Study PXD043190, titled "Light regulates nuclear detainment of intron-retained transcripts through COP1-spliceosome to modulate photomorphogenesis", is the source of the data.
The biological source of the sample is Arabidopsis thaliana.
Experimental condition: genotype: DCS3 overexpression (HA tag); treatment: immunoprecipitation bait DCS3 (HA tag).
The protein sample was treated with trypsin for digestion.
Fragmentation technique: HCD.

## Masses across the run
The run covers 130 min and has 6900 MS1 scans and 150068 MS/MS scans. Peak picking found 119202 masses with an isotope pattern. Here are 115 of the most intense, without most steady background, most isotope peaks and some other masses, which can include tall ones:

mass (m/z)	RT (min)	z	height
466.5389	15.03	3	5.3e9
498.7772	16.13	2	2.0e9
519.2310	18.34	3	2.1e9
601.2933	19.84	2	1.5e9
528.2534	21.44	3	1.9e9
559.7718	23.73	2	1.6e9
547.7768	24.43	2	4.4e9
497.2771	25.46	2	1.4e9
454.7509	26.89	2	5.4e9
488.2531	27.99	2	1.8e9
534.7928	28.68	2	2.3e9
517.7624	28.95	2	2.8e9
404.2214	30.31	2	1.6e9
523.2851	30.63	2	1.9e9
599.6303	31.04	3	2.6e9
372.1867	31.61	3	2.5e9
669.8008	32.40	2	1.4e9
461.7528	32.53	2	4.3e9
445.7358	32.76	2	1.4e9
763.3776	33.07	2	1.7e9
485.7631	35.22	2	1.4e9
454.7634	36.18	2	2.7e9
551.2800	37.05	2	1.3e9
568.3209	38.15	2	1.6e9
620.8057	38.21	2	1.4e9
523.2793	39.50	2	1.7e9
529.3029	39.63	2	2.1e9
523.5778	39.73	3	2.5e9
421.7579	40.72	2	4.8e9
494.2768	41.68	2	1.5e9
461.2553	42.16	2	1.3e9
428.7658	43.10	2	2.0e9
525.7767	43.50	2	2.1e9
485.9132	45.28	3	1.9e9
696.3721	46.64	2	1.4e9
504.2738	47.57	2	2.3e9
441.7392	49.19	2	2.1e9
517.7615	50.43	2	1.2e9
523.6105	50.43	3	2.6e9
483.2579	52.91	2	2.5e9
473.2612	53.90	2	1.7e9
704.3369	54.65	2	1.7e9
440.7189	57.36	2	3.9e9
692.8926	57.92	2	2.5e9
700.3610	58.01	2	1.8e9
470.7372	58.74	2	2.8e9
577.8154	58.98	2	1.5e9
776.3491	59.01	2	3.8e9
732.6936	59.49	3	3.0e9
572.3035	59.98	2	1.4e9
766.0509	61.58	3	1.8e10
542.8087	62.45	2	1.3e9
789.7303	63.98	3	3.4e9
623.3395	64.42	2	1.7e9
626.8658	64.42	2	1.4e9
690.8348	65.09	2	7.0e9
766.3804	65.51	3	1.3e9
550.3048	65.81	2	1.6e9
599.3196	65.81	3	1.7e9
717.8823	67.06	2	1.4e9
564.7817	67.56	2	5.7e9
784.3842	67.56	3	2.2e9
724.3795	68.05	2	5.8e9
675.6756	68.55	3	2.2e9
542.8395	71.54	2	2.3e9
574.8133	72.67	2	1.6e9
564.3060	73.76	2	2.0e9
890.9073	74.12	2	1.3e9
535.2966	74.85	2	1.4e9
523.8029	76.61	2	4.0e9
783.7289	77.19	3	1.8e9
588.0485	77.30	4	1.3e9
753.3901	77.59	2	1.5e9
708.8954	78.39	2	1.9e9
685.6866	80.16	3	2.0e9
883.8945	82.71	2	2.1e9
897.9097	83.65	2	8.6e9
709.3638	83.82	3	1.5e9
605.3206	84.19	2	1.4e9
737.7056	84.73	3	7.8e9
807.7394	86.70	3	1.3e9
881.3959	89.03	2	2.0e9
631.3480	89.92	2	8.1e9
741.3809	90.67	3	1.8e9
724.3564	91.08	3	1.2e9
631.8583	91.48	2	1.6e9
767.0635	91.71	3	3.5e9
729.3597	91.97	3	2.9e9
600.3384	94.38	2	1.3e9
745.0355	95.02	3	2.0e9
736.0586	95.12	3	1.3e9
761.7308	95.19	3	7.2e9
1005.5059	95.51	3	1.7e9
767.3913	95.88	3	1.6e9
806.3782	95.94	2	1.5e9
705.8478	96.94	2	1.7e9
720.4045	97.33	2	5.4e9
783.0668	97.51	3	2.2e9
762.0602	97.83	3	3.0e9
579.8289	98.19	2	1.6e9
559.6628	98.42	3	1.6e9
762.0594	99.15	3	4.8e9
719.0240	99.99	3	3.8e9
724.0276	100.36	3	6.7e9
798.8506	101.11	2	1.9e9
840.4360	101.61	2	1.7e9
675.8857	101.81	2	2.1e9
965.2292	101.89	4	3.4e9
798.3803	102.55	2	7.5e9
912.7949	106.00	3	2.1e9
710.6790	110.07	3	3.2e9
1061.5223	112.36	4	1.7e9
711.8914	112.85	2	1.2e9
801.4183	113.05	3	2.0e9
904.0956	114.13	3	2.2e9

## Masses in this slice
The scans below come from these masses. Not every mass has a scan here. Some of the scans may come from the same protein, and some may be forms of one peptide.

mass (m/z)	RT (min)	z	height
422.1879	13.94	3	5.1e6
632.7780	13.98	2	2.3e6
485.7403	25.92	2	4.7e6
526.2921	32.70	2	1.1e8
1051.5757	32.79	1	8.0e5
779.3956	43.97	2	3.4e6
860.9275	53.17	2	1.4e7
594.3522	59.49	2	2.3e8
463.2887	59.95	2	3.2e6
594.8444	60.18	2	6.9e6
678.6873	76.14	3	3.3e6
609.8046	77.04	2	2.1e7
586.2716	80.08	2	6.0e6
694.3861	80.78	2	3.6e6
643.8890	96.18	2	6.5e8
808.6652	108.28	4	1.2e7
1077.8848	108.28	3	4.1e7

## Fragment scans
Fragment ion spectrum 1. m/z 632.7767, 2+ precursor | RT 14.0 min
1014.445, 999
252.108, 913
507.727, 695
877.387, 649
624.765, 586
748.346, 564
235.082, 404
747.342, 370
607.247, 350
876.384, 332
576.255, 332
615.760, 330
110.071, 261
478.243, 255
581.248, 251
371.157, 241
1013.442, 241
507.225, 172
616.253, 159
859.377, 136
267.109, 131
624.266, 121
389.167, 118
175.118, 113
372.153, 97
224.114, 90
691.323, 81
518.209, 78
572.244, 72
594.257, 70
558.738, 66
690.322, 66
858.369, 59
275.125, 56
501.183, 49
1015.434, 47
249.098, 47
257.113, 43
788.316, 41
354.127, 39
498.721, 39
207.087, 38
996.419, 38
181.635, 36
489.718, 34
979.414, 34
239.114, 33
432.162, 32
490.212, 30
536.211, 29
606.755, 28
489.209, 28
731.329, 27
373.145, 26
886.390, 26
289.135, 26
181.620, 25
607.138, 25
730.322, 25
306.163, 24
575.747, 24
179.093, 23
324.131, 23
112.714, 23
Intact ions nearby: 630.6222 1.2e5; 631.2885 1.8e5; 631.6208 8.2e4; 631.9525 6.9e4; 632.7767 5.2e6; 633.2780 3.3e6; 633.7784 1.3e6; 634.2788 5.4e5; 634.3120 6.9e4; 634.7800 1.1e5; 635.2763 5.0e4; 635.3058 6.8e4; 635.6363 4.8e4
Sequence: NHHEGPDATMR
P(correct): 99%
Source protein: DExH-box ATP-dependent RNA helicase DExH12 (BRR2A, Q9SYP1)
Peaks accounted for: 110.071 immonium H, 175.118 y1, 224.114 a2, 235.082 b2-NH3, 239.114 internal HE-CO, 249.098 internal HE-H2O, 252.108 b2, 267.109 internal HE, 275.125 internal HH, 289.135 y2-NH3, 324.131 internal HEG, 371.157 b3-H2O, 389.167 b3, 478.243 y4, 490.212 a4, 501.183 b4-NH3, 507.225 y9(2+), 518.209 b4, 624.266 p-NH3(2+), 690.322 y6, 730.322 y7-NH3, 747.342 y7, 858.369 y8-H2O, 876.384 y8, 996.419 y9-NH3, 1013.442 y9

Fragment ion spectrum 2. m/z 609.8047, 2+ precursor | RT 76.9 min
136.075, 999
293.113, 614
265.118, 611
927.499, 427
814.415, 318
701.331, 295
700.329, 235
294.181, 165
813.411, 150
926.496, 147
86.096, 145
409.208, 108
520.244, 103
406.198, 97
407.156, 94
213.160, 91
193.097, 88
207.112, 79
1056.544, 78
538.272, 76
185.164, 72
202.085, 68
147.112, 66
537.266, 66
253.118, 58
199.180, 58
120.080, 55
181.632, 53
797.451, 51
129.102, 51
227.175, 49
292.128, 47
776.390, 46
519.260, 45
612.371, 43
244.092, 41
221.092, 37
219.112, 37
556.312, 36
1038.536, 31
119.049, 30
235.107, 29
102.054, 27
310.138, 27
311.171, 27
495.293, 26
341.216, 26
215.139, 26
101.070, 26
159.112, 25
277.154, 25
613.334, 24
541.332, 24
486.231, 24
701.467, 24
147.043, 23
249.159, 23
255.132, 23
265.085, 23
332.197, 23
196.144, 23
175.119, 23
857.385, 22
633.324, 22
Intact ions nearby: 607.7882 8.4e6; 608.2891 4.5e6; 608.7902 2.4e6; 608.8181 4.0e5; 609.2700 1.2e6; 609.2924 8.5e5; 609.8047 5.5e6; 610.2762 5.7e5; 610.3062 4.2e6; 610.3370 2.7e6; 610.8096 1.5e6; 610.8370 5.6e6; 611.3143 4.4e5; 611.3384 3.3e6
Sequence: YEILYQDFK
P(correct): 99%
Source protein: DExH-box ATP-dependent RNA helicase DExH12 (BRR2A, Q9SYP1)
Peaks accounted for: 86.096 immonium L/I, 101.070 immonium Q, 102.054 immonium E, 120.080 immonium F, 129.102 y1-H2O, 136.075 immonium Y, 147.112 y1, 199.180 internal IL-CO, 227.175 internal IL, 244.092 internal QD, 265.118 a2, 277.154 y2-NH3, 292.128 internal YQ, 293.113 b2, 294.181 y2, 406.198 b3, 407.156 internal YQD, 409.208 y3, 519.260 y4-H2O, 520.244 y4-NH3, 537.266 y4, 700.329 y5, 813.411 y6, 926.496 y7

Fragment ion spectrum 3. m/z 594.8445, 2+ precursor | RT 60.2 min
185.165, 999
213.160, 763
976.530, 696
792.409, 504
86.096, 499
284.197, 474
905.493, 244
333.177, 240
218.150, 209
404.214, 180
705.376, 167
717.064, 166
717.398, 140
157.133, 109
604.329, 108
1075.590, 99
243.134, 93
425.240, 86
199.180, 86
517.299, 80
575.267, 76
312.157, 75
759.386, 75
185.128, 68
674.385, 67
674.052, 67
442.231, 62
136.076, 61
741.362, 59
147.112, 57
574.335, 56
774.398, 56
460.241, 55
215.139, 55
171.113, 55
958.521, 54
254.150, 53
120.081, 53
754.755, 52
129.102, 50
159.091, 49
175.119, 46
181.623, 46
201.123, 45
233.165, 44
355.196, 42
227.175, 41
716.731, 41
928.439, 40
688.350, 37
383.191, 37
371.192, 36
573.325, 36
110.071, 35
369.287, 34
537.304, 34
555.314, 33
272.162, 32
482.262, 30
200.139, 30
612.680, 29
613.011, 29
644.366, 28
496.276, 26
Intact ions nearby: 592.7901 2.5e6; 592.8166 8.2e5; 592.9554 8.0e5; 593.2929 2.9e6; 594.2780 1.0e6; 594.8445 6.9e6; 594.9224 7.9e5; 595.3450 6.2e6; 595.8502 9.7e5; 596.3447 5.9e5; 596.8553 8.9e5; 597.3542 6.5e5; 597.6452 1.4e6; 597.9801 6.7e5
Sequence: IVALSTSLAN(+0.98)AK
P(correct): 99%
Source protein: DExH-box ATP-dependent RNA helicase DExH12 (BRR2A, Q9SYP1) (or a close relative)
Peaks accounted for: 86.096 immonium L/I, 129.102 y1-H2O, 147.112 y1, 157.133 internal AL-CO, 171.113 internal VA, 185.128 internal AL, 185.165 a2, 200.139 y2-H2O, 201.123 y2-NH3, 213.160 b2, 218.150 y2, 254.150 internal ALS-H2O, 272.162 internal ALS, 284.197 b3, 333.177 y3, 371.192 internal LAN(+0.98)A, 404.214 y4, 517.299 y5, 604.329 y6, 688.350 y7-NH3, 705.376 y7, 774.398 y8-H2O, 792.409 y8, 905.493 y9, 958.521 y10-H2O, 976.530 y10, 1075.590 y11

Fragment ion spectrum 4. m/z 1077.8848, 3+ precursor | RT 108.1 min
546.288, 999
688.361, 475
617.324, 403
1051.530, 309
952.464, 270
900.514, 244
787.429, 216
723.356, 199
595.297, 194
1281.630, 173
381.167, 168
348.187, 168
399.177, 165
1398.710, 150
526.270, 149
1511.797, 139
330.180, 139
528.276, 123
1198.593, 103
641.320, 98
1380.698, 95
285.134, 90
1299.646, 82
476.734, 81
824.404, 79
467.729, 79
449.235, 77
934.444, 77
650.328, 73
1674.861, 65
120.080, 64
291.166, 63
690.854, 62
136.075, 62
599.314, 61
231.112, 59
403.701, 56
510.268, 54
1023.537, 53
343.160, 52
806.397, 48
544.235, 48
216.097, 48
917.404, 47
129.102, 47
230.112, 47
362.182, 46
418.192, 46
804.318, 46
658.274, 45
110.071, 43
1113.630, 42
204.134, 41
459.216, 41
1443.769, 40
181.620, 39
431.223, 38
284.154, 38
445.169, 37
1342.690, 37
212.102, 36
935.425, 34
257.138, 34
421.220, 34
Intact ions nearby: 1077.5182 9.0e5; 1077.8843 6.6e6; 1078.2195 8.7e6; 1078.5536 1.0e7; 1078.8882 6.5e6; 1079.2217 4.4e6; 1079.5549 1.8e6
Sequence: HFNPVQTQVFTVLYNTNDNVLVAAPTGSGK
P(correct): 99%
Source protein: DExH-box ATP-dependent RNA helicase DExH12 (BRR2A, Q9SYP1)
Peaks accounted for: 110.071 immonium H, 120.080 immonium F, 129.102 y1-H2O, 136.075 immonium Y, 204.134 y2, 212.102 internal NP, 216.097 internal NT, 230.112 internal QT, 257.138 a2, 285.134 b2, 291.166 y3, 330.180 y4-H2O, 343.160 internal PTGS, 348.187 y4, 362.182 b6(2+), 381.167 b3-H2O, 399.177 b3, 403.701 b7-H2O(2+), 431.223 y5-H2O, 445.169 internal NTND, 449.235 y5, 467.729 b8-H2O(2+), 476.734 b8(2+), 526.270 b9(2+), 528.276 y6-H2O, 546.288 y6, 595.297 b5, 599.314 y7-H2O, 617.324 y7, 641.320 b11-H2O(2+), 650.328 b11(2+), 688.361 y8, 690.854 b12-H2O(2+), 723.356 b6, 787.429 y9, 806.397 b7-H2O, 824.404 b7, 900.514 y10, 934.444 b8-H2O, 952.464 b8, 1023.537 a9, 1051.530 b9, 1113.630 y12, 1198.593 b10, 1281.630 b11-H2O, 1299.646 b11, 1342.690 y14, 1380.698 b12-H2O, 1398.710 b12, 1511.797 b13, 1674.861 b14

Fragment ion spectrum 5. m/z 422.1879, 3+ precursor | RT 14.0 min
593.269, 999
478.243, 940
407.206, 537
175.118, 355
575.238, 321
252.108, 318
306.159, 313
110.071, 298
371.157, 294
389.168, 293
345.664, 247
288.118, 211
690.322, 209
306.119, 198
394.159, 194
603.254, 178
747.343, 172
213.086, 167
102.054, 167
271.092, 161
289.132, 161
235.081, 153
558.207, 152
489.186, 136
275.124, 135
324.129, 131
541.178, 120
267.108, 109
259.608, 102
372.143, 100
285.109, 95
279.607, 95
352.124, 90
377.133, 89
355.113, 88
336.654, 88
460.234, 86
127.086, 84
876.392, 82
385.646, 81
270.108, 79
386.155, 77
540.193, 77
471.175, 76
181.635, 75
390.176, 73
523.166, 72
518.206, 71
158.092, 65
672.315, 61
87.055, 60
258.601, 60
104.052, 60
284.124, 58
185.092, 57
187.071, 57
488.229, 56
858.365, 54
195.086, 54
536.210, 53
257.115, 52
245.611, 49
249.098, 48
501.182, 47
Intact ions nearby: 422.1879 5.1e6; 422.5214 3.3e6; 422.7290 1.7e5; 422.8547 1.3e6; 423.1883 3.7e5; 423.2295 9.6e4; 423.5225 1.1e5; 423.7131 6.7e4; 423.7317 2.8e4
The same neutral mass as scan 1, in a different charge state and at about the same time. Recurring here: scan 1's b2, b3, b4, y1, y4, y6, y7 and y8.
Sequence: NHHEGPDATMR
P(correct): 99%
Source protein: DExH-box ATP-dependent RNA helicase DExH12 (BRR2A, Q9SYP1)
Peaks accounted for: 87.055 a1, 102.054 immonium E, 104.052 immonium M, 110.071 immonium H, 158.092 y1-NH3, 175.118 y1, 185.092 internal PD-CO, 187.071 internal EG, 195.086 b3(2+), 213.086 internal PD, 235.081 b2-NH3, 249.098 internal HE-H2O, 252.108 b2, 259.608 b4(2+), 267.108 internal HE, 270.108 internal GPD, 275.124 internal HH, 279.607 b5-NH3(2+), 284.124 internal EGP, 288.118 b5(2+), 289.132 y2-NH3, 306.119 internal HEG-H2O, 306.159 y2, 324.129 internal HEG, 345.664 y6(2+), 371.157 b3-H2O, 372.143 b3-NH3, 385.646 b7-NH3(2+), 389.168 b3, 390.176 y3-NH3, 394.159 b7(2+), 407.206 y3, 460.234 y4-H2O, 478.243 y4, 501.182 b4-NH3, 518.206 b4, 558.207 b5-NH3, 593.269 y5, 672.315 y6-H2O, 690.322 y6, 747.343 y7, 876.392 y8

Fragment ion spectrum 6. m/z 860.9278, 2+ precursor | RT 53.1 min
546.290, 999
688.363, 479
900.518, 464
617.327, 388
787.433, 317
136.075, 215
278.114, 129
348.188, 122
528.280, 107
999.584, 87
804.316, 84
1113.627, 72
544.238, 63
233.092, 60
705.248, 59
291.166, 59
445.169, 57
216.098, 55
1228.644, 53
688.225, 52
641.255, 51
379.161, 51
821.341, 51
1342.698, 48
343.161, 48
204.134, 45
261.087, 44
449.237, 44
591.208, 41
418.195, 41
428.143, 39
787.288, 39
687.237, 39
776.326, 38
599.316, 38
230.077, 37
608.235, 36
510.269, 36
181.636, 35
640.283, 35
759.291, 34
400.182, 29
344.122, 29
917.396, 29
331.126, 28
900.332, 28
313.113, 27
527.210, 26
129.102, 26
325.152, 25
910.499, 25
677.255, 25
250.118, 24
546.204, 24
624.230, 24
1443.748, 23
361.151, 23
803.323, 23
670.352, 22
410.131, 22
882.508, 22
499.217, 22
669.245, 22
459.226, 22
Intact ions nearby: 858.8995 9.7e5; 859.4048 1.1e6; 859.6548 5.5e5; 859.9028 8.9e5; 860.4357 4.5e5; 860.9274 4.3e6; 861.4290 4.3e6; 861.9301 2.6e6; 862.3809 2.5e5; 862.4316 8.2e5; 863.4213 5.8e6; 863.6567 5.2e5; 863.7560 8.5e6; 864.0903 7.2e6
Compared with scan 4, this peptide measures about 1510.79 Da lighter. Shared peaks include that scan's y5, y6, y7, y8, y9, y10, y12 and y14.
Sequence: YNTNDNVLVAAPTGSGK
P(correct): 99%
Source protein: DExH-box ATP-dependent RNA helicase DExH12 (BRR2A, Q9SYP1)
Peaks accounted for: 129.102 y1-H2O, 136.075 immonium Y, 204.134 y2, 216.098 internal NT, 230.077 internal ND, 250.118 a2, 261.087 b2-NH3, 278.114 b2, 291.166 y3, 313.113 internal TND-H2O, 331.126 internal TND, 343.161 internal PTGS, 344.122 internal NDN, 348.188 y4, 361.151 b3-H2O, 379.161 b3, 400.182 internal PTGSG, 445.169 internal NTND, 449.237 y5, 528.280 y6-H2O, 546.290 y6, 591.208 b5-NH3, 599.316 y7-H2O, 608.235 b5, 617.327 y7, 670.352 y8-H2O, 688.363 y8, 705.248 b6-NH3, 787.433 y9, 804.316 b7-NH3, 821.341 b7, 882.508 y10-H2O, 900.518 y10, 917.396 b8-NH3, 999.584 y11, 1113.627 y12, 1228.644 y13, 1342.698 y14, 1443.748 y15

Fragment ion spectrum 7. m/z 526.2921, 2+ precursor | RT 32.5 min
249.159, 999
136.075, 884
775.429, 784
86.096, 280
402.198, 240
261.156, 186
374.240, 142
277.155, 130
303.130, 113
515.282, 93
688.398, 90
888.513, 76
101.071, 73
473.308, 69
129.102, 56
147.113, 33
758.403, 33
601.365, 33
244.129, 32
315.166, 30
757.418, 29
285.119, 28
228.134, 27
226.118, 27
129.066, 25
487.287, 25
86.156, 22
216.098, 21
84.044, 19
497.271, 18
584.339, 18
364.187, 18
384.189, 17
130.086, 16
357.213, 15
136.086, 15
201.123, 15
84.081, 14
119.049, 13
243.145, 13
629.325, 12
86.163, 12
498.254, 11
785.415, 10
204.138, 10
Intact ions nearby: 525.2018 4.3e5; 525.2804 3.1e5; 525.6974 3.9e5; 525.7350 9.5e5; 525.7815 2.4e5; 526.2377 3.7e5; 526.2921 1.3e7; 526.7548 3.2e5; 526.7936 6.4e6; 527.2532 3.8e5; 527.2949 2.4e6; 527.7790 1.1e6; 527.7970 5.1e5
Sequence: YISSQVINK
P(correct): 99%
Source protein: DExH-box ATP-dependent RNA helicase DExH12 (BRR2A, Q9SYP1)
Peaks accounted for: 84.044 immonium Q-NH3, 84.081 immonium K-NH3, 86.096 immonium L/I, 101.071 immonium Q, 129.102 y1-H2O, 130.086 y1-NH3, 136.075 immonium Y, 147.113 y1, 201.123 internal IS, 216.098 internal SQ, 228.134 internal QV, 243.145 y2-H2O, 244.129 y2-NH3, 249.159 a2, 261.156 y2, 277.155 b2, 285.119 internal SSQ-H2O, 303.130 internal SSQ, 315.166 internal SQV, 357.213 y3-NH3, 364.187 b3, 374.240 y3, 402.198 internal SSQV, 473.308 y4, 584.339 y5-NH3, 601.365 y5, 688.398 y6, 757.418 y7-H2O, 758.403 y7-NH3, 775.429 y7, 888.513 y8

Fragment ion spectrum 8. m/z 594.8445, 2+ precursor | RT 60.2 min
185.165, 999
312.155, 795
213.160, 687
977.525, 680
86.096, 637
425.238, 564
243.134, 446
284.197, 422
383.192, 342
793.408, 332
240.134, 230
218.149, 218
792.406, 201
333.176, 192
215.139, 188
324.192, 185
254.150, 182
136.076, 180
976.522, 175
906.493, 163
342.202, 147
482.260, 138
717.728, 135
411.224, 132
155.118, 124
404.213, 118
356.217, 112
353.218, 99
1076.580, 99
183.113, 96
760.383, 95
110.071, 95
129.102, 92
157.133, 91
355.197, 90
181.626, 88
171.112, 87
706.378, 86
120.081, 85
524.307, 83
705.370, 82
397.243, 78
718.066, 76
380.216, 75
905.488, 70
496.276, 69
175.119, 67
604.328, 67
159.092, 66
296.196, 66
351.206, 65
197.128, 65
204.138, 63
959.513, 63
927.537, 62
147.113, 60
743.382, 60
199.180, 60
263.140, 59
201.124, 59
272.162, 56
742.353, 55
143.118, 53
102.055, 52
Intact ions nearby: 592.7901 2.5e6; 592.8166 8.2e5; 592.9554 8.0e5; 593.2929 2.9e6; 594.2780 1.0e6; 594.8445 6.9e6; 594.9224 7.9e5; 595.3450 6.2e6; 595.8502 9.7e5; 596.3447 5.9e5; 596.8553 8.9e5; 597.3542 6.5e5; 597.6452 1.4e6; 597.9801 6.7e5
The same precursor as scan 3 and at about the same time. The peaks in common include that scan's y2, y3, y4, y6, y7, y8, y9 and y10.
Sequence: IVALSTSLAN(+0.98)AK
P(correct): 99%
Source protein: DExH-box ATP-dependent RNA helicase DExH12 (BRR2A, Q9SYP1) (or a close relative)
Peaks accounted for: 86.096 immonium L/I, 129.102 y1-H2O, 147.113 y1, 185.165 a2, 201.124 y2-NH3, 213.160 b2, 218.149 y2, 254.150 internal ALS-H2O, 272.162 internal ALS, 284.197 b3, 333.176 y3, 404.213 y4, 604.328 y6, 705.370 y7, 792.406 y8, 905.488 y9, 959.513 y10-NH3, 976.522 y10

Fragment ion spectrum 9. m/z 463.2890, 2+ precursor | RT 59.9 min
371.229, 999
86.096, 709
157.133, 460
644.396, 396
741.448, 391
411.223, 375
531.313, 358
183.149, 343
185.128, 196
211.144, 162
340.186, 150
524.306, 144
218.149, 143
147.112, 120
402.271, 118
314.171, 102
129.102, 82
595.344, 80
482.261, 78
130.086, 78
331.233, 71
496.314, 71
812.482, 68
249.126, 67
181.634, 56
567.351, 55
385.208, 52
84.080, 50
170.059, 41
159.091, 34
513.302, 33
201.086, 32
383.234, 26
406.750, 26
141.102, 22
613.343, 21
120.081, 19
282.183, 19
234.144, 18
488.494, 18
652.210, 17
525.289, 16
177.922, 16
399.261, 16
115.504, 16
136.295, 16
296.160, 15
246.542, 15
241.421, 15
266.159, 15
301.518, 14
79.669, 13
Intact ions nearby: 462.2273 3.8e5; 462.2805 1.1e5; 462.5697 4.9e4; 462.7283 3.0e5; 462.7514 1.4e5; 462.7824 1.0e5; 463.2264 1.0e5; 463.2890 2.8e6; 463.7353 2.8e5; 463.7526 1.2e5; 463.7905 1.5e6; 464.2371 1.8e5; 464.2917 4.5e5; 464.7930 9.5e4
Sequence: IAPLEAIAK
P(correct): 99%
Source protein: DExH-box ATP-dependent RNA helicase DExH12 (BRR2A, Q9SYP1) (or a close relative)
Peaks accounted for: 84.080 immonium K-NH3, 86.096 immonium L/I, 129.102 y1-H2O, 130.086 y1-NH3, 147.112 y1, 157.133 a2, 183.149 internal PL-CO, 185.128 b2, 201.086 internal EA, 211.144 internal PL, 218.149 y2, 266.159 y5(2+), 282.183 b3, 296.160 internal LEA-H2O, 314.171 internal LEA, 331.233 y3, 340.186 internal PLE, 371.229 y7(2+), 385.208 internal EAIA, 402.271 y4, 406.750 y8(2+), 411.223 internal APLE, 496.314 a5, 513.302 y5-H2O, 524.306 b5, 531.313 y5, 567.351 a6, 595.344 b6, 644.396 y6, 741.448 y7, 812.482 y8

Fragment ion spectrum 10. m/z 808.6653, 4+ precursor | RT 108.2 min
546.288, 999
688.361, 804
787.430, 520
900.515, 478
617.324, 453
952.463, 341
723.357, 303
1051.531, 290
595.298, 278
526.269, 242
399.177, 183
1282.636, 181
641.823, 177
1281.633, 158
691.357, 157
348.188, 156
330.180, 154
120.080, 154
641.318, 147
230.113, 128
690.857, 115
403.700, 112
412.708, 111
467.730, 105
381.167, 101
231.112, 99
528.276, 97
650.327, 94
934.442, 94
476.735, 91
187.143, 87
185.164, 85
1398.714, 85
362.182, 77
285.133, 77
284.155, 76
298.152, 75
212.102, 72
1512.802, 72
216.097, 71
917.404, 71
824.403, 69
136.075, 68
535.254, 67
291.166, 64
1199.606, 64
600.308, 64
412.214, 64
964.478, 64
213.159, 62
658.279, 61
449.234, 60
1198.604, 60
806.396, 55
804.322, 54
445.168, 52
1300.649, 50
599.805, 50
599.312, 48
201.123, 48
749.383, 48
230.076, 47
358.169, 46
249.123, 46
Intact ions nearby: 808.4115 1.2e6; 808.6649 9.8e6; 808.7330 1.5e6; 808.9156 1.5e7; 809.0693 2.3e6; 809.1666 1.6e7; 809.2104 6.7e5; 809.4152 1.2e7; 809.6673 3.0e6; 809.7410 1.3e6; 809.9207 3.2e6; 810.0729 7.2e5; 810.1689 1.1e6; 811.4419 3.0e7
The same neutral mass as scan 4, at another charge and at about the same time. Shared peaks include that scan's y3, y4, y5, y6, y7, y8, y9 and y10.
Sequence: HFNPVQTQVFTVLYNTNDNVLVAAPTGSGK
P(correct): 99%
Source protein: DExH-box ATP-dependent RNA helicase DExH12 (BRR2A, Q9SYP1)
Peaks accounted for: 120.080 immonium F, 136.075 immonium Y, 185.164 internal VL-CO, 201.123 internal TV, 212.102 internal NP, 213.159 internal VL, 216.097 internal NT, 230.076 internal ND, 230.113 internal QT, 231.112 internal FT-H2O, 249.123 internal FT, 285.133 b2, 291.166 y3, 298.152 b5(2+), 330.180 y4-H2O, 348.188 y4, 358.169 internal QTQ, 362.182 b6(2+), 381.167 b3-H2O, 399.177 b3, 403.700 b7-H2O(2+), 412.708 b7(2+), 445.168 internal NTND, 449.234 y5, 467.730 b8-H2O(2+), 476.735 b8(2+), 526.269 b9(2+), 528.276 y6-H2O, 546.288 y6, 595.298 b5, 599.312 y7-H2O, 599.805 b10(2+), 600.308 b10(2+) M+1, 617.324 y7, 641.318 b11-H2O(2+), 641.823 b11-H2O(2+) M+1, 650.327 b11(2+), 688.361 y8, 690.857 b12-H2O(2+), 691.357 b12-H2O(2+) M+1, 723.357 b6, 787.430 y9, 806.396 b7-H2O, 824.403 b7, 900.515 y10, 952.463 b8, 1051.531 b9, 1198.604 b10, 1199.606 b10 M+1, 1281.633 b11-H2O, 1282.636 b11-H2O M+1, 1398.714 b12

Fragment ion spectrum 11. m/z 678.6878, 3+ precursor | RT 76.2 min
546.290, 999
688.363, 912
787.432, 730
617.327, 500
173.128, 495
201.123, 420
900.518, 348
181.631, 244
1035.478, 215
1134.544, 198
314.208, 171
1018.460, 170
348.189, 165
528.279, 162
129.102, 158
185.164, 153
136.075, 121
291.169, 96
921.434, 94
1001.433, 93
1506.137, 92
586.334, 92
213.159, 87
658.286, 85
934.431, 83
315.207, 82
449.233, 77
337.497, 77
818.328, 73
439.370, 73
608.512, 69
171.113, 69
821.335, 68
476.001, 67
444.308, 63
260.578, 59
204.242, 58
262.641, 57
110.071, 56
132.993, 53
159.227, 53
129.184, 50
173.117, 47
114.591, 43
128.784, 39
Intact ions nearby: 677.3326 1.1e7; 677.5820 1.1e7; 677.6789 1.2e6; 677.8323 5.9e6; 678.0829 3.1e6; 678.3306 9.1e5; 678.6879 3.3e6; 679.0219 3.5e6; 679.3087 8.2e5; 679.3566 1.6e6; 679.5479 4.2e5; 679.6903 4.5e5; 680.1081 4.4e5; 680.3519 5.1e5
Relative to scan 6, the neutral mass is about 313.20 Da heavier. Shared peaks include scan 6's y3, y4, y5, y6, y7, y8, y9 and y10. Shifted by that mass: scan 6's b5 to 921.434 (b8 here), b7 to 1134.544 (b10 here).
Sequence: TVLYNTNDNVLVAAPTGSGK
P(correct): 99%
Source protein: DExH-box ATP-dependent RNA helicase DExH12 (BRR2A, Q9SYP1)
Peaks accounted for: 129.102 y1-H2O, 136.075 immonium Y, 171.113 internal VA, 173.128 a2, 185.164 internal VL-CO, 201.123 b2, 213.159 internal VL, 291.169 y3, 314.208 b3, 348.189 y4, 449.233 y5, 528.279 y6-H2O, 546.290 y6, 617.327 y7, 688.363 y8, 787.432 y9, 900.518 y10, 921.434 b8, 1018.460 b9-NH3, 1035.478 b9, 1134.544 b10

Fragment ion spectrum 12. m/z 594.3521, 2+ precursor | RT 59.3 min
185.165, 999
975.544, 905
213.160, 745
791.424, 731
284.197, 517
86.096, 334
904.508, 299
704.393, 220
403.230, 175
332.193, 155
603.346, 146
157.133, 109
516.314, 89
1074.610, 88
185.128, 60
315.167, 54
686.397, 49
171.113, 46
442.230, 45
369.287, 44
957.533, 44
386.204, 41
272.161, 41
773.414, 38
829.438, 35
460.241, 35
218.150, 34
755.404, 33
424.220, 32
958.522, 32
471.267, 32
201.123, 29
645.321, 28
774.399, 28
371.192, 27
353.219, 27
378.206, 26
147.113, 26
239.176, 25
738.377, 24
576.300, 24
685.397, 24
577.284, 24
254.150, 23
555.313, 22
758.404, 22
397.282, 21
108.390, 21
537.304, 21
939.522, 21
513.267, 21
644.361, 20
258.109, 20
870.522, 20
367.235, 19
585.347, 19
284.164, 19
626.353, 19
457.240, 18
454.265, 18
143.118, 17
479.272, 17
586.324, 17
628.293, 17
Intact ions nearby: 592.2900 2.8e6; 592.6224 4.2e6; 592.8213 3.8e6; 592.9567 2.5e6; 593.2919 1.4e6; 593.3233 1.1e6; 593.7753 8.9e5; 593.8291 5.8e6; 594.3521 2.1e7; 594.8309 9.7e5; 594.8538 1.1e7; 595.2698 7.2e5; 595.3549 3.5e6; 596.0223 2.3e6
Compared with scan 3, this peptide measures about 0.98 Da lighter. The peaks in common include scan 3's b2, b3, y1 and y2. Shifted by that mass: that scan's y3 to 332.193, y4 to 403.230, y5 to 516.314, y6 to 603.346, y7 to 704.393.
Sequence: IVALSTSLANAK
P(correct): 99%
Source protein: DExH-box ATP-dependent RNA helicase DExH12 (BRR2A, Q9SYP1) (or a close relative)
Peaks accounted for: 86.096 immonium L/I, 143.118 internal VA-CO, 147.113 y1, 157.133 internal AL-CO, 171.113 internal VA, 185.128 internal AL, 185.165 a2, 201.123 y2-NH3, 213.160 b2, 218.150 y2, 254.150 internal ALS-H2O, 272.161 internal ALS, 284.197 b3, 315.167 y3-NH3, 332.193 y3, 369.287 a4, 386.204 y4-NH3, 397.282 b4, 403.230 y4, 479.272 y10-H2O(2+), 516.314 y5, 585.347 p-H2O(2+), 586.324 y6-NH3, 603.346 y6, 704.393 y7, 773.414 y8-H2O, 774.399 y8-NH3, 791.424 y8, 904.508 y9, 957.533 y10-H2O, 958.522 y10-NH3, 975.544 y10, 1074.610 y11

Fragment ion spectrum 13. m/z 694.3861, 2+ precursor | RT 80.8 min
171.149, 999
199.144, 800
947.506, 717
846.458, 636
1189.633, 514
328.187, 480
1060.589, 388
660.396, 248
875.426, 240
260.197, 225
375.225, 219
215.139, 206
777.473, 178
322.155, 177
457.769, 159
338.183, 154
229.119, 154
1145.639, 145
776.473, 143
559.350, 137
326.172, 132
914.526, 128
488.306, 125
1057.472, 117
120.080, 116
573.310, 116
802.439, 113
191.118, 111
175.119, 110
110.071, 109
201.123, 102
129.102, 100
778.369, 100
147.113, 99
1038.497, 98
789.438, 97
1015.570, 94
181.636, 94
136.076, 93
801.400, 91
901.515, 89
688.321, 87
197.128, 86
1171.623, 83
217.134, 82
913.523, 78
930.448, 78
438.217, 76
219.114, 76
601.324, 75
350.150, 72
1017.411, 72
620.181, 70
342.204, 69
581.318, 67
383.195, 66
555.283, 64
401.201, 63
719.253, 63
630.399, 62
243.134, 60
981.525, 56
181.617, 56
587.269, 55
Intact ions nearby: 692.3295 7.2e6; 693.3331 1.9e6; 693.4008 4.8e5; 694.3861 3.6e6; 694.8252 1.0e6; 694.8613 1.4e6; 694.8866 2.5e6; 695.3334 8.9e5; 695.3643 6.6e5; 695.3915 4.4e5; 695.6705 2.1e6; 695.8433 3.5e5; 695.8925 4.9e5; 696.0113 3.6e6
Sequence: VVELTGETALDLK
P(correct): 99%
Source protein: DExH-box ATP-dependent RNA helicase DExH12 (BRR2A, Q9SYP1)
Peaks accounted for: 129.102 y1-H2O, 147.113 y1, 171.149 a2, 197.128 internal LT-H2O, 199.144 b2, 201.123 internal VE-CO, 215.139 internal LT, 229.119 internal VE, 243.134 internal EL, 260.197 y2, 328.187 b3, 342.204 internal VEL, 375.225 y3, 401.201 internal ELTG, 488.306 y4, 559.350 y5, 660.396 y6, 789.438 y7, 846.458 y8, 947.506 y9, 1060.589 y10, 1171.623 y11-H2O, 1189.633 y11

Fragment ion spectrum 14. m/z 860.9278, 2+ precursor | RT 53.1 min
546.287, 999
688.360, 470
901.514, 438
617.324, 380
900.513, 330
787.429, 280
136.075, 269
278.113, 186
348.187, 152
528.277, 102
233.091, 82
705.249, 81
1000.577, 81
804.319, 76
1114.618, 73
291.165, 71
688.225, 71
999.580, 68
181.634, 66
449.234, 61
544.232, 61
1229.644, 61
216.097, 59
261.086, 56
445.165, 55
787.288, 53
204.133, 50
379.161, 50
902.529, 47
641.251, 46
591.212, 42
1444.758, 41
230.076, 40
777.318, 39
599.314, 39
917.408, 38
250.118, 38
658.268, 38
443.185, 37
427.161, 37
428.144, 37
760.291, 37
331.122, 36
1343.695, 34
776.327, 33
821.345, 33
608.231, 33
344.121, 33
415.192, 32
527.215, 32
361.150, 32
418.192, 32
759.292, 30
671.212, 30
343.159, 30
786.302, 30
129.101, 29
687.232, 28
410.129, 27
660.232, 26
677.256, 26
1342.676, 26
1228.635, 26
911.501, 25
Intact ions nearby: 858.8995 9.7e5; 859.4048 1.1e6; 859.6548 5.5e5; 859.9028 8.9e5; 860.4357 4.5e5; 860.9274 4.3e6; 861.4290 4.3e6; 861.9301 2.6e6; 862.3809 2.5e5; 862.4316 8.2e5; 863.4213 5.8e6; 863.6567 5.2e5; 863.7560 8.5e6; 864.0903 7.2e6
Same precursor as scan 6 and at about the same time. Recurring here: that scan's y4, y5, y6, y7, y8, y9, y10 and y11.
Sequence: YNTNDNVLVAAPTGSGK
P(correct): 99%
Source protein: DExH-box ATP-dependent RNA helicase DExH12 (BRR2A, Q9SYP1)
Peaks accounted for: 129.101 y1-H2O, 136.075 immonium Y, 204.133 y2, 216.097 internal NT, 230.076 internal ND, 250.118 a2, 261.086 b2-NH3, 278.113 b2, 291.165 y3, 331.122 internal TND, 343.159 internal PTGS, 344.121 internal NDN, 348.187 y4, 361.150 b3-H2O, 379.161 b3, 443.185 internal NDNV, 445.165 internal NTND, 449.234 y5, 528.277 y6-H2O, 546.287 y6, 599.314 y7-H2O, 608.231 b5, 617.324 y7, 688.360 y8, 705.249 b6-NH3, 787.429 y9, 804.319 b7-NH3, 821.345 b7, 900.513 y10, 999.580 y11, 1000.577 y11 M+1

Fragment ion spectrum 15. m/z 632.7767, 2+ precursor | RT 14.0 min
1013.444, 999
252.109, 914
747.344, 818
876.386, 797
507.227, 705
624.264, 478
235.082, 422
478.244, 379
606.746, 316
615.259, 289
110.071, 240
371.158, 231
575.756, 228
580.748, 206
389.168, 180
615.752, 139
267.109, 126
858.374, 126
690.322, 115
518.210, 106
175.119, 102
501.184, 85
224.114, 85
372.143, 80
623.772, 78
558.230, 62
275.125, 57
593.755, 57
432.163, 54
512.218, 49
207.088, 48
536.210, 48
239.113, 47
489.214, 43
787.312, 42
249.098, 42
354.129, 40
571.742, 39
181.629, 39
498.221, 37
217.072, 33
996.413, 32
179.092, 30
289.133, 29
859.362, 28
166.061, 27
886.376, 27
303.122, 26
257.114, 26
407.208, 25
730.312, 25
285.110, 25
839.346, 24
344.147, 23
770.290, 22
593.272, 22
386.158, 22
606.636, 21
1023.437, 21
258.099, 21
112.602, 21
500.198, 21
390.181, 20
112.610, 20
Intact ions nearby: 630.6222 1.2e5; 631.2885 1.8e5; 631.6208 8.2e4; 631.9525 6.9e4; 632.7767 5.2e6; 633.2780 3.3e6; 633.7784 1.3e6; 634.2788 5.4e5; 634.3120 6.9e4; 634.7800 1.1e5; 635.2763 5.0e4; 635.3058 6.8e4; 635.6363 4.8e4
Same precursor as scan 1 and at about the same time. The peaks in common include that scan's b4, y1, y4, y6, y7, y8, y9 and y9(2+).
Sequence: NHHEGPDATMR
P(correct): 99%
Source protein: DExH-box ATP-dependent RNA helicase DExH12 (BRR2A, Q9SYP1)
Peaks accounted for: 110.071 immonium H, 175.119 y1, 224.114 a2, 235.082 b2-NH3, 239.113 internal HE-CO, 249.098 internal HE-H2O, 252.109 b2, 267.109 internal HE, 275.125 internal HH, 289.133 y2-NH3, 371.158 b3-H2O, 372.143 b3-NH3, 389.168 b3, 390.181 y3-NH3, 407.208 y3, 478.244 y4, 498.221 y9-H2O(2+), 500.198 b4-H2O, 501.184 b4-NH3, 507.227 y9(2+), 518.210 b4, 575.756 y10(2+), 593.272 y5, 623.772 p-H2O(2+), 624.264 p-NH3(2+), 690.322 y6, 730.312 y7-NH3, 747.344 y7, 770.290 b7-NH3, 787.312 b7, 858.374 y8-H2O, 859.362 y8-NH3, 876.386 y8, 996.413 y9-NH3, 1013.444 y9

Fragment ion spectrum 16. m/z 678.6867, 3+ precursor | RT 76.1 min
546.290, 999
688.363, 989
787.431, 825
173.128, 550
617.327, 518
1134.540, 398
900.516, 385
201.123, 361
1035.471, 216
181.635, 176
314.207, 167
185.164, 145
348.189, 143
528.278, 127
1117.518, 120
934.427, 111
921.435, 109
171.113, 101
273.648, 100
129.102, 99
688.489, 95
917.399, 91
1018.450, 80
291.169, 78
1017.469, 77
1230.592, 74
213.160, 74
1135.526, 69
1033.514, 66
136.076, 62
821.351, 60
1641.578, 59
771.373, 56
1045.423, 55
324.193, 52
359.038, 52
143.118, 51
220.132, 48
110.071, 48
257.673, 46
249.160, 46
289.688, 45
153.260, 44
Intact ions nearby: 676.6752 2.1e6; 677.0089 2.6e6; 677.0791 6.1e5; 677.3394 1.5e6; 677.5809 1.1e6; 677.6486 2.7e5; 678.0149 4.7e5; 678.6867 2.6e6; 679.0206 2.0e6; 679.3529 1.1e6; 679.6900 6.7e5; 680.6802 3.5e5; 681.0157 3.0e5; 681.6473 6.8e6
The same precursor as scan 11 and at about the same time. Shared peaks include that scan's b10, y3, y4, y6, y7, y8, y9 and y10.
Sequence: TVLYNTNDNVLVAAPTGSGK
P(correct): 99%
Source protein: DExH-box ATP-dependent RNA helicase DExH12 (BRR2A, Q9SYP1)
Peaks accounted for: 129.102 y1-H2O, 136.076 immonium Y, 143.118 internal VA-CO, 171.113 internal VA, 173.128 a2, 185.164 internal VL-CO, 201.123 b2, 213.160 internal VL, 273.648 y6(2+), 291.169 y3, 314.207 b3, 348.189 y4, 528.278 y6-H2O, 546.290 y6, 617.327 y7, 688.363 y8, 787.431 y9, 900.516 y10, 921.435 b8, 1017.469 b9-H2O, 1018.450 b9-NH3, 1035.471 b9, 1117.518 b10-NH3, 1134.540 b10, 1230.592 b11-NH3

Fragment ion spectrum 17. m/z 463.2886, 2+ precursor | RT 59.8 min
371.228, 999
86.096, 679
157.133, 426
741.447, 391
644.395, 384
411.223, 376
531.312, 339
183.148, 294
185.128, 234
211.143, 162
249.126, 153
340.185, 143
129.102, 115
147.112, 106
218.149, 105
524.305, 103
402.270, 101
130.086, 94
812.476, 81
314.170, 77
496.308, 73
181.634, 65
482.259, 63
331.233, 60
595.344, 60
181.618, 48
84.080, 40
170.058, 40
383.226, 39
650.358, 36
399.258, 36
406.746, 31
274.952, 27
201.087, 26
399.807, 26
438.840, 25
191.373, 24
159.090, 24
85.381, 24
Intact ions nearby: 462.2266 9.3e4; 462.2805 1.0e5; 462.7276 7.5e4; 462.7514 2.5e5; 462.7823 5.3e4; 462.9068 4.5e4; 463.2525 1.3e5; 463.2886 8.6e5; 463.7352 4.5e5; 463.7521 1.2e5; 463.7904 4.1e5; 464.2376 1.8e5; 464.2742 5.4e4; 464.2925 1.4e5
Same precursor as scan 9 and at about the same time. Shared peaks include that scan's y2, y3, y4, y5, y6, y7, y7(2+) and y8(2+).
Sequence: IAPLEAIAK
P(correct): 99%
Source protein: DExH-box ATP-dependent RNA helicase DExH12 (BRR2A, Q9SYP1) (or a close relative)
Peaks accounted for: 84.080 immonium K-NH3, 86.096 immonium L/I, 129.102 y1-H2O, 130.086 y1-NH3, 147.112 y1, 157.133 a2, 183.148 internal PL-CO, 185.128 b2, 201.087 internal EA, 211.143 internal PL, 218.149 y2, 314.170 internal LEA, 331.233 y3, 340.185 internal PLE, 371.228 y7(2+), 402.270 y4, 406.746 y8(2+), 411.223 internal APLE, 496.308 a5, 524.305 b5, 531.312 y5, 595.344 b6, 644.395 y6, 741.447 y7

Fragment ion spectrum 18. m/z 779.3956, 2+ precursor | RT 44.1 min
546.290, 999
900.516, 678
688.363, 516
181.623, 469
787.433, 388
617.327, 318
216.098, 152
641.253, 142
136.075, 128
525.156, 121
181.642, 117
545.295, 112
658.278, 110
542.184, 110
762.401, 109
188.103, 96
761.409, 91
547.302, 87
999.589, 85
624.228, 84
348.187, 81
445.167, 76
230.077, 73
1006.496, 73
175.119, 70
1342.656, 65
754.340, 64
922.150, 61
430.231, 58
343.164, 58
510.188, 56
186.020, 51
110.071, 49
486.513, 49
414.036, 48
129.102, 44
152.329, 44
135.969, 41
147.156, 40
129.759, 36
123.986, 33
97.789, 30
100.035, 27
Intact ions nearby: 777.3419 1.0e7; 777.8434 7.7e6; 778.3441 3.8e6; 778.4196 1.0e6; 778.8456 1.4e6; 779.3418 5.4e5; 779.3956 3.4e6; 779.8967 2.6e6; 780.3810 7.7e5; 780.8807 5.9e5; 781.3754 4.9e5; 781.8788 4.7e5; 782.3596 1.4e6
Against scan 6, this peptide measures about 163.06 Da lighter. Recurring here: that scan's y4, y6, y7, y8, y9, y10 and y11. Shifted by that mass: that scan's b3 to 216.098 (b2 here), b5 to 445.167 (b4 here), b7 to 658.278 (b6 here).
Sequence: NTNDNVLVAAPTGSGK
P(correct): 99%
Source protein: DExH-box ATP-dependent RNA helicase DExH12 (BRR2A, Q9SYP1)
Peaks accounted for: 129.102 y1-H2O, 188.103 a2, 216.098 b2, 230.077 internal ND, 343.164 internal PTGS, 348.187 y4, 445.167 b4, 542.184 b5-NH3, 546.290 y6, 617.327 y7, 641.253 b6-NH3, 658.278 b6, 688.363 y8, 754.340 b7-NH3, 787.433 y9, 900.516 y10, 999.589 y11

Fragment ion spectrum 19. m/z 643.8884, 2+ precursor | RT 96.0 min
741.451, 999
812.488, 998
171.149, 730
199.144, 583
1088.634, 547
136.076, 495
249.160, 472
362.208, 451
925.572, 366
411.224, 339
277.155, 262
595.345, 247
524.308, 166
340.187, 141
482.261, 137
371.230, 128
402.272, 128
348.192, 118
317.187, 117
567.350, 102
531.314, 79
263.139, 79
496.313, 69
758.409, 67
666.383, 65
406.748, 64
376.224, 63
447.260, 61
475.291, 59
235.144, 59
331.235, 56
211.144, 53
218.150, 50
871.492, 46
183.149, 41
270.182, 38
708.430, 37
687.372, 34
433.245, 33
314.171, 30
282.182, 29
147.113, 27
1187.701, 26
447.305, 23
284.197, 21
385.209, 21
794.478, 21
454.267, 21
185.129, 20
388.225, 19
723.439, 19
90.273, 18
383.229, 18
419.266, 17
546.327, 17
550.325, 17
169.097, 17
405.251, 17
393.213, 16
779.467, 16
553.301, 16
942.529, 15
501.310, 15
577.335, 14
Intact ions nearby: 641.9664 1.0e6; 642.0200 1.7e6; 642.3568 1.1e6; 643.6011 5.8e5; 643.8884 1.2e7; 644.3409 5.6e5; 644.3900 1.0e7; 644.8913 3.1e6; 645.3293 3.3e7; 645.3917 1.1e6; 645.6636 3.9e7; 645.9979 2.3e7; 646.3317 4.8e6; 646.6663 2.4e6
Relative to scan 9, this peptide measures about 361.20 Da heavier. Shared peaks include that scan's y2, y3, y4, y5, y7, y7(2+), y8 and y8(2+). Shifted by that mass: that scan's b2 to 546.327 (b5 here).
Sequence: VVYIAPLEAIAK
P(correct): 99%
Source protein: DExH-box ATP-dependent RNA helicase DExH12 (BRR2A, Q9SYP1) (or a close relative)
Peaks accounted for: 136.076 immonium Y, 147.113 y1, 169.097 internal AP, 171.149 a2, 183.149 internal PL-CO, 185.129 internal IA, 199.144 b2, 211.144 internal PL, 218.150 y2, 235.144 internal VY-CO, 249.160 internal YI-CO, 263.139 internal VY, 277.155 internal YI, 282.182 internal IAP, 314.171 internal LEA, 331.235 y3, 340.187 internal PLE, 348.192 internal YIA, 362.208 b3, 371.230 y7(2+), 376.224 internal VYI, 385.209 internal EAIA, 402.272 y4, 406.748 y8(2+), 411.224 internal APLE, 447.260 internal VYIA, 475.291 b4, 524.308 internal PLEAI, 531.314 y5, 546.327 b5, 595.345 internal PLEAIA, 723.439 y7-H2O, 741.451 y7, 794.478 y8-H2O, 812.488 y8, 925.572 y9, 1088.634 y10, 1187.701 y11

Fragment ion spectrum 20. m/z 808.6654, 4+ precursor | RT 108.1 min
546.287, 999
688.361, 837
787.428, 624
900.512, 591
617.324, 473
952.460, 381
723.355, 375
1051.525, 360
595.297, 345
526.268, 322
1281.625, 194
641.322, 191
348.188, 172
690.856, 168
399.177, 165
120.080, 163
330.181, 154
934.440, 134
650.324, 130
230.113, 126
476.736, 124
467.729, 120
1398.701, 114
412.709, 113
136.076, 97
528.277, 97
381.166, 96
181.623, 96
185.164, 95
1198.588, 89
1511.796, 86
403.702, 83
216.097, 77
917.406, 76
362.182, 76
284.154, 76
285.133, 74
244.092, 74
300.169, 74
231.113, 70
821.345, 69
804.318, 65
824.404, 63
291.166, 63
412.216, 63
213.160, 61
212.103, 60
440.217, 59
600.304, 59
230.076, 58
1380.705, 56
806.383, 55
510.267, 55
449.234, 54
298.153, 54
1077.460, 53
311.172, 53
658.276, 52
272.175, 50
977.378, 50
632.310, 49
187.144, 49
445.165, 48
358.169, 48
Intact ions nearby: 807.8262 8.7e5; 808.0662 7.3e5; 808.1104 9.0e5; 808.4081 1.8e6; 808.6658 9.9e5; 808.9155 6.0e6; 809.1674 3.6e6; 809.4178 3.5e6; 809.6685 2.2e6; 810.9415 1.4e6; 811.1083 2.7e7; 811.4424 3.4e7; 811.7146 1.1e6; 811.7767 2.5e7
The same neutral mass as scan 4, at another charge and at about the same time. Shared peaks include that scan's y3, y4, y5, y6, y7, y8, y9 and y10.
Sequence: HFNPVQTQVFTVLYNTNDNVLVAAPTGSGK
P(correct): 99%
Source protein: DExH-box ATP-dependent RNA helicase DExH12 (BRR2A, Q9SYP1)
Peaks accounted for: 120.080 immonium F, 136.076 immonium Y, 185.164 internal VL-CO, 212.103 internal NP, 213.160 internal VL, 216.097 internal NT, 230.076 internal ND, 230.113 internal QT, 285.133 b2, 291.166 y3, 298.153 b5(2+), 311.172 internal NPV, 348.188 y4, 358.169 internal QTQ, 362.182 b6(2+), 381.166 b3-H2O, 399.177 b3, 403.702 b7-H2O(2+), 412.709 b7(2+), 445.165 internal NTND, 449.234 y5, 467.729 b8-H2O(2+), 476.736 b8(2+), 526.268 b9(2+), 528.277 y6-H2O, 546.287 y6, 595.297 b5, 617.324 y7, 641.322 b11-H2O(2+), 650.324 b11(2+), 688.361 y8, 690.856 b12-H2O(2+), 723.355 b6, 787.428 y9, 824.404 b7, 900.512 y10, 952.460 b8, 1051.525 b9, 1198.588 b10, 1281.625 b11-H2O, 1380.705 b12-H2O, 1398.701 b12, 1511.796 b13

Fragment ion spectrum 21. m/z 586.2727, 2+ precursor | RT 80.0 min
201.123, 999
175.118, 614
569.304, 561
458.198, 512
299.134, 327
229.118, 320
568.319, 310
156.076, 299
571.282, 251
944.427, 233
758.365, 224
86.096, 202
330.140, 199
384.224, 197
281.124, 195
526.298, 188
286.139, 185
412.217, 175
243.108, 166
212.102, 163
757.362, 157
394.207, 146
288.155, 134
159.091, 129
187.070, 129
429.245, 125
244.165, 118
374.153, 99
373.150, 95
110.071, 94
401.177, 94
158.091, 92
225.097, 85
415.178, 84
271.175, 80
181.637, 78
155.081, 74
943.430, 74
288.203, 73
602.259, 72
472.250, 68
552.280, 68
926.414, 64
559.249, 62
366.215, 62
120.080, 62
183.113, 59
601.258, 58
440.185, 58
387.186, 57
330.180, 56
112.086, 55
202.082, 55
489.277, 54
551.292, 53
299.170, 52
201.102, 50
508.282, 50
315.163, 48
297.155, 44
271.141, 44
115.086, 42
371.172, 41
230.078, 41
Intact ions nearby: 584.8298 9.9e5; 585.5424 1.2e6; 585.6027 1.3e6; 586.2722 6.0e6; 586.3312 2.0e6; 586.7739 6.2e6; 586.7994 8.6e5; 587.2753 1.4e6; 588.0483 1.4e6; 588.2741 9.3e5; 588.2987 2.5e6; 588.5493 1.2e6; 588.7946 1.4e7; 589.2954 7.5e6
Sequence: DLGEWIGASSH
P(correct): 99%
Source protein: DExH-box ATP-dependent RNA helicase DExH12 (BRR2A, Q9SYP1)
Peaks accounted for: 86.096 immonium L/I, 110.071 immonium H, 156.076 y1, 159.091 immonium W, 187.070 internal GE, 201.123 a2, 225.097 y2-H2O, 229.118 b2, 243.108 y2, 286.139 b3, 330.140 y3, 373.150 internal GEW, 387.186 a4, 401.177 y4, 415.178 b4, 440.185 y5-H2O, 458.198 y5, 571.282 y6, 601.258 b5, 757.362 y7, 943.430 y9

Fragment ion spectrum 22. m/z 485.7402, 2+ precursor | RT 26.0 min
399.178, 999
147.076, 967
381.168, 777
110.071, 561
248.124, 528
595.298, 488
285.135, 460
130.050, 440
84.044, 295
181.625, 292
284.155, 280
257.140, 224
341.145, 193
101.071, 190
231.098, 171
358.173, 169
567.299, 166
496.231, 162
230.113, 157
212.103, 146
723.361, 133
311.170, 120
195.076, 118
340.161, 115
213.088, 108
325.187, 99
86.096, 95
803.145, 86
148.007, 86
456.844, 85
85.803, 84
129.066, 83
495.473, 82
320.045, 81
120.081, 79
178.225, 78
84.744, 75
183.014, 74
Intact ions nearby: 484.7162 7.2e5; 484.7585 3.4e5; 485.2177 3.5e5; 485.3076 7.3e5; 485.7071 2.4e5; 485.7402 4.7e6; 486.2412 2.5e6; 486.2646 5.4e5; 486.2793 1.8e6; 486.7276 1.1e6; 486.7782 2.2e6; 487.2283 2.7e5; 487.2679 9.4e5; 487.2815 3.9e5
Against scan 10, the neutral mass is about 2261.17 Da lighter. The peaks in common include that scan's b2, b3, b5 and b6.
Sequence: HFNPVQTQ
P(correct): 99%
Source protein: DExH-box ATP-dependent RNA helicase DExH12 (BRR2A, Q9SYP1) (or a close relative)
Peaks accounted for: 84.044 immonium Q-NH3, 101.071 immonium Q, 110.071 immonium H, 120.081 immonium F, 129.066 y1-H2O, 130.050 y1-NH3, 147.076 y1, 212.103 internal NP, 230.113 y2-H2O, 231.098 y2-NH3, 248.124 y2, 257.140 a2, 285.135 b2, 311.170 internal NPV, 325.187 internal PVQ, 358.173 y3-H2O, 381.168 b3-H2O, 399.178 b3, 496.231 b4, 595.298 b5, 723.361 b6

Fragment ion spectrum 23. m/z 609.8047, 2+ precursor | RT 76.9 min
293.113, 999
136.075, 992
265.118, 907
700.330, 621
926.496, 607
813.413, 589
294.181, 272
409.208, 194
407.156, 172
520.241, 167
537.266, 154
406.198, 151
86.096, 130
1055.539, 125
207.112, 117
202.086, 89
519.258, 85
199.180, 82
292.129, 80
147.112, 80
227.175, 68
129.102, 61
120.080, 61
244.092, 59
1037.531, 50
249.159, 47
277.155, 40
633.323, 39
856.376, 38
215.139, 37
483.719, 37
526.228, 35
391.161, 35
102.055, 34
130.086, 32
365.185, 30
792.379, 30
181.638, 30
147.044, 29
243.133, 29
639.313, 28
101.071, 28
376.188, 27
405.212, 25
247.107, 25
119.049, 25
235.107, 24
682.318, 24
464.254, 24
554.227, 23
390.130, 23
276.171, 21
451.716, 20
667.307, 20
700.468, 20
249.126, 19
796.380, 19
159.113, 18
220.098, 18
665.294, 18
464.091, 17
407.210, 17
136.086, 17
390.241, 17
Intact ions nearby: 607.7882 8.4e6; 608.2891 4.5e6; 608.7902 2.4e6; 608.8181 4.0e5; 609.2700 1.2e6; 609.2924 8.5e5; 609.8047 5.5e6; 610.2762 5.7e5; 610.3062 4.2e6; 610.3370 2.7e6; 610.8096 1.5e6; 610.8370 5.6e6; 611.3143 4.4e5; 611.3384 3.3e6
Same precursor as scan 2 and at about the same time. Recurring here: scan 2's b3, y1, y2, y3, y4, y5, y6 and y7.
Sequence: YEILYQDFK
P(correct): 99%
Source protein: DExH-box ATP-dependent RNA helicase DExH12 (BRR2A, Q9SYP1)
Peaks accounted for: 86.096 immonium L/I, 101.071 immonium Q, 102.055 immonium E, 120.080 immonium F, 129.102 y1-H2O, 130.086 y1-NH3, 136.075 immonium Y, 147.112 y1, 199.180 internal IL-CO, 215.139 internal EI-CO, 227.175 internal IL, 243.133 internal EI, 244.092 internal QD, 265.118 a2, 276.171 y2-H2O, 277.155 y2-NH3, 292.129 internal YQ, 293.113 b2, 294.181 y2, 390.241 internal ILY, 391.161 internal QDF, 405.212 internal LYQ, 406.198 b3, 407.156 internal YQD, 407.210 y6(2+), 409.208 y3, 519.258 y4-H2O, 520.241 y4-NH3, 537.266 y4, 554.227 internal YQDF, 682.318 y5-H2O, 700.330 y5, 796.380 y6-NH3, 813.413 y6, 926.496 y7, 1037.531 y8-H2O, 1055.539 y8

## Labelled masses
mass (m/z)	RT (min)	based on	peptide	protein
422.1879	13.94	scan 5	NHHEGPDATMR	BRR2A
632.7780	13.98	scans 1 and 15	NHHEGPDATMR	BRR2A
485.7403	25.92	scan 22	HFNPVQTQ	BRR2A (or a close relative)
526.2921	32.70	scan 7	YISSQVINK	BRR2A
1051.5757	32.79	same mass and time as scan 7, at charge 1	YISSQVINK	BRR2A
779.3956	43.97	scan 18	NTNDNVLVAAPTGSGK	BRR2A
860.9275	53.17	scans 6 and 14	YNTNDNVLVAAPTGSGK	BRR2A
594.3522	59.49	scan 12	IVALSTSLANAK	BRR2A (or a close relative)
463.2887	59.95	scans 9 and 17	IAPLEAIAK	BRR2A (or a close relative)
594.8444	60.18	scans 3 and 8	IVALSTSLAN(+0.98)AK	BRR2A (or a close relative)
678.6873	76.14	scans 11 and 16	TVLYNTNDNVLVAAPTGSGK	BRR2A
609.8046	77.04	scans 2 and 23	YEILYQDFK	BRR2A
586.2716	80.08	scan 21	DLGEWIGASSH	BRR2A
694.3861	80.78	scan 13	VVELTGETALDLK	BRR2A
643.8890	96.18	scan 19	VVYIAPLEAIAK	BRR2A (or a close relative)
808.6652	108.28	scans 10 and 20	HFNPVQTQVFTVLYNTNDNVLVAAPTGSGK	BRR2A
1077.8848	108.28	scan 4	HFNPVQTQVFTVLYNTNDNVLVAAPTGSGK	BRR2A

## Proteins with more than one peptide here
- Scans 1, 2, 3, 4, 5, 6, 7, 8, 9, 10, 11, 12, 13, 14, 15, 16, 17, 18, 19, 20, 21, 22 and 23: 13 peptides of DExH-box ATP-dependent RNA helicase DExH12 (BRR2A, Q9SYP1). These scans cover residues 1341-1379, 1390-1412, 1430-1442, 1501-1509 and 1512-1534 of its 2171 residues. 4 of the peptides could also come from a close relative.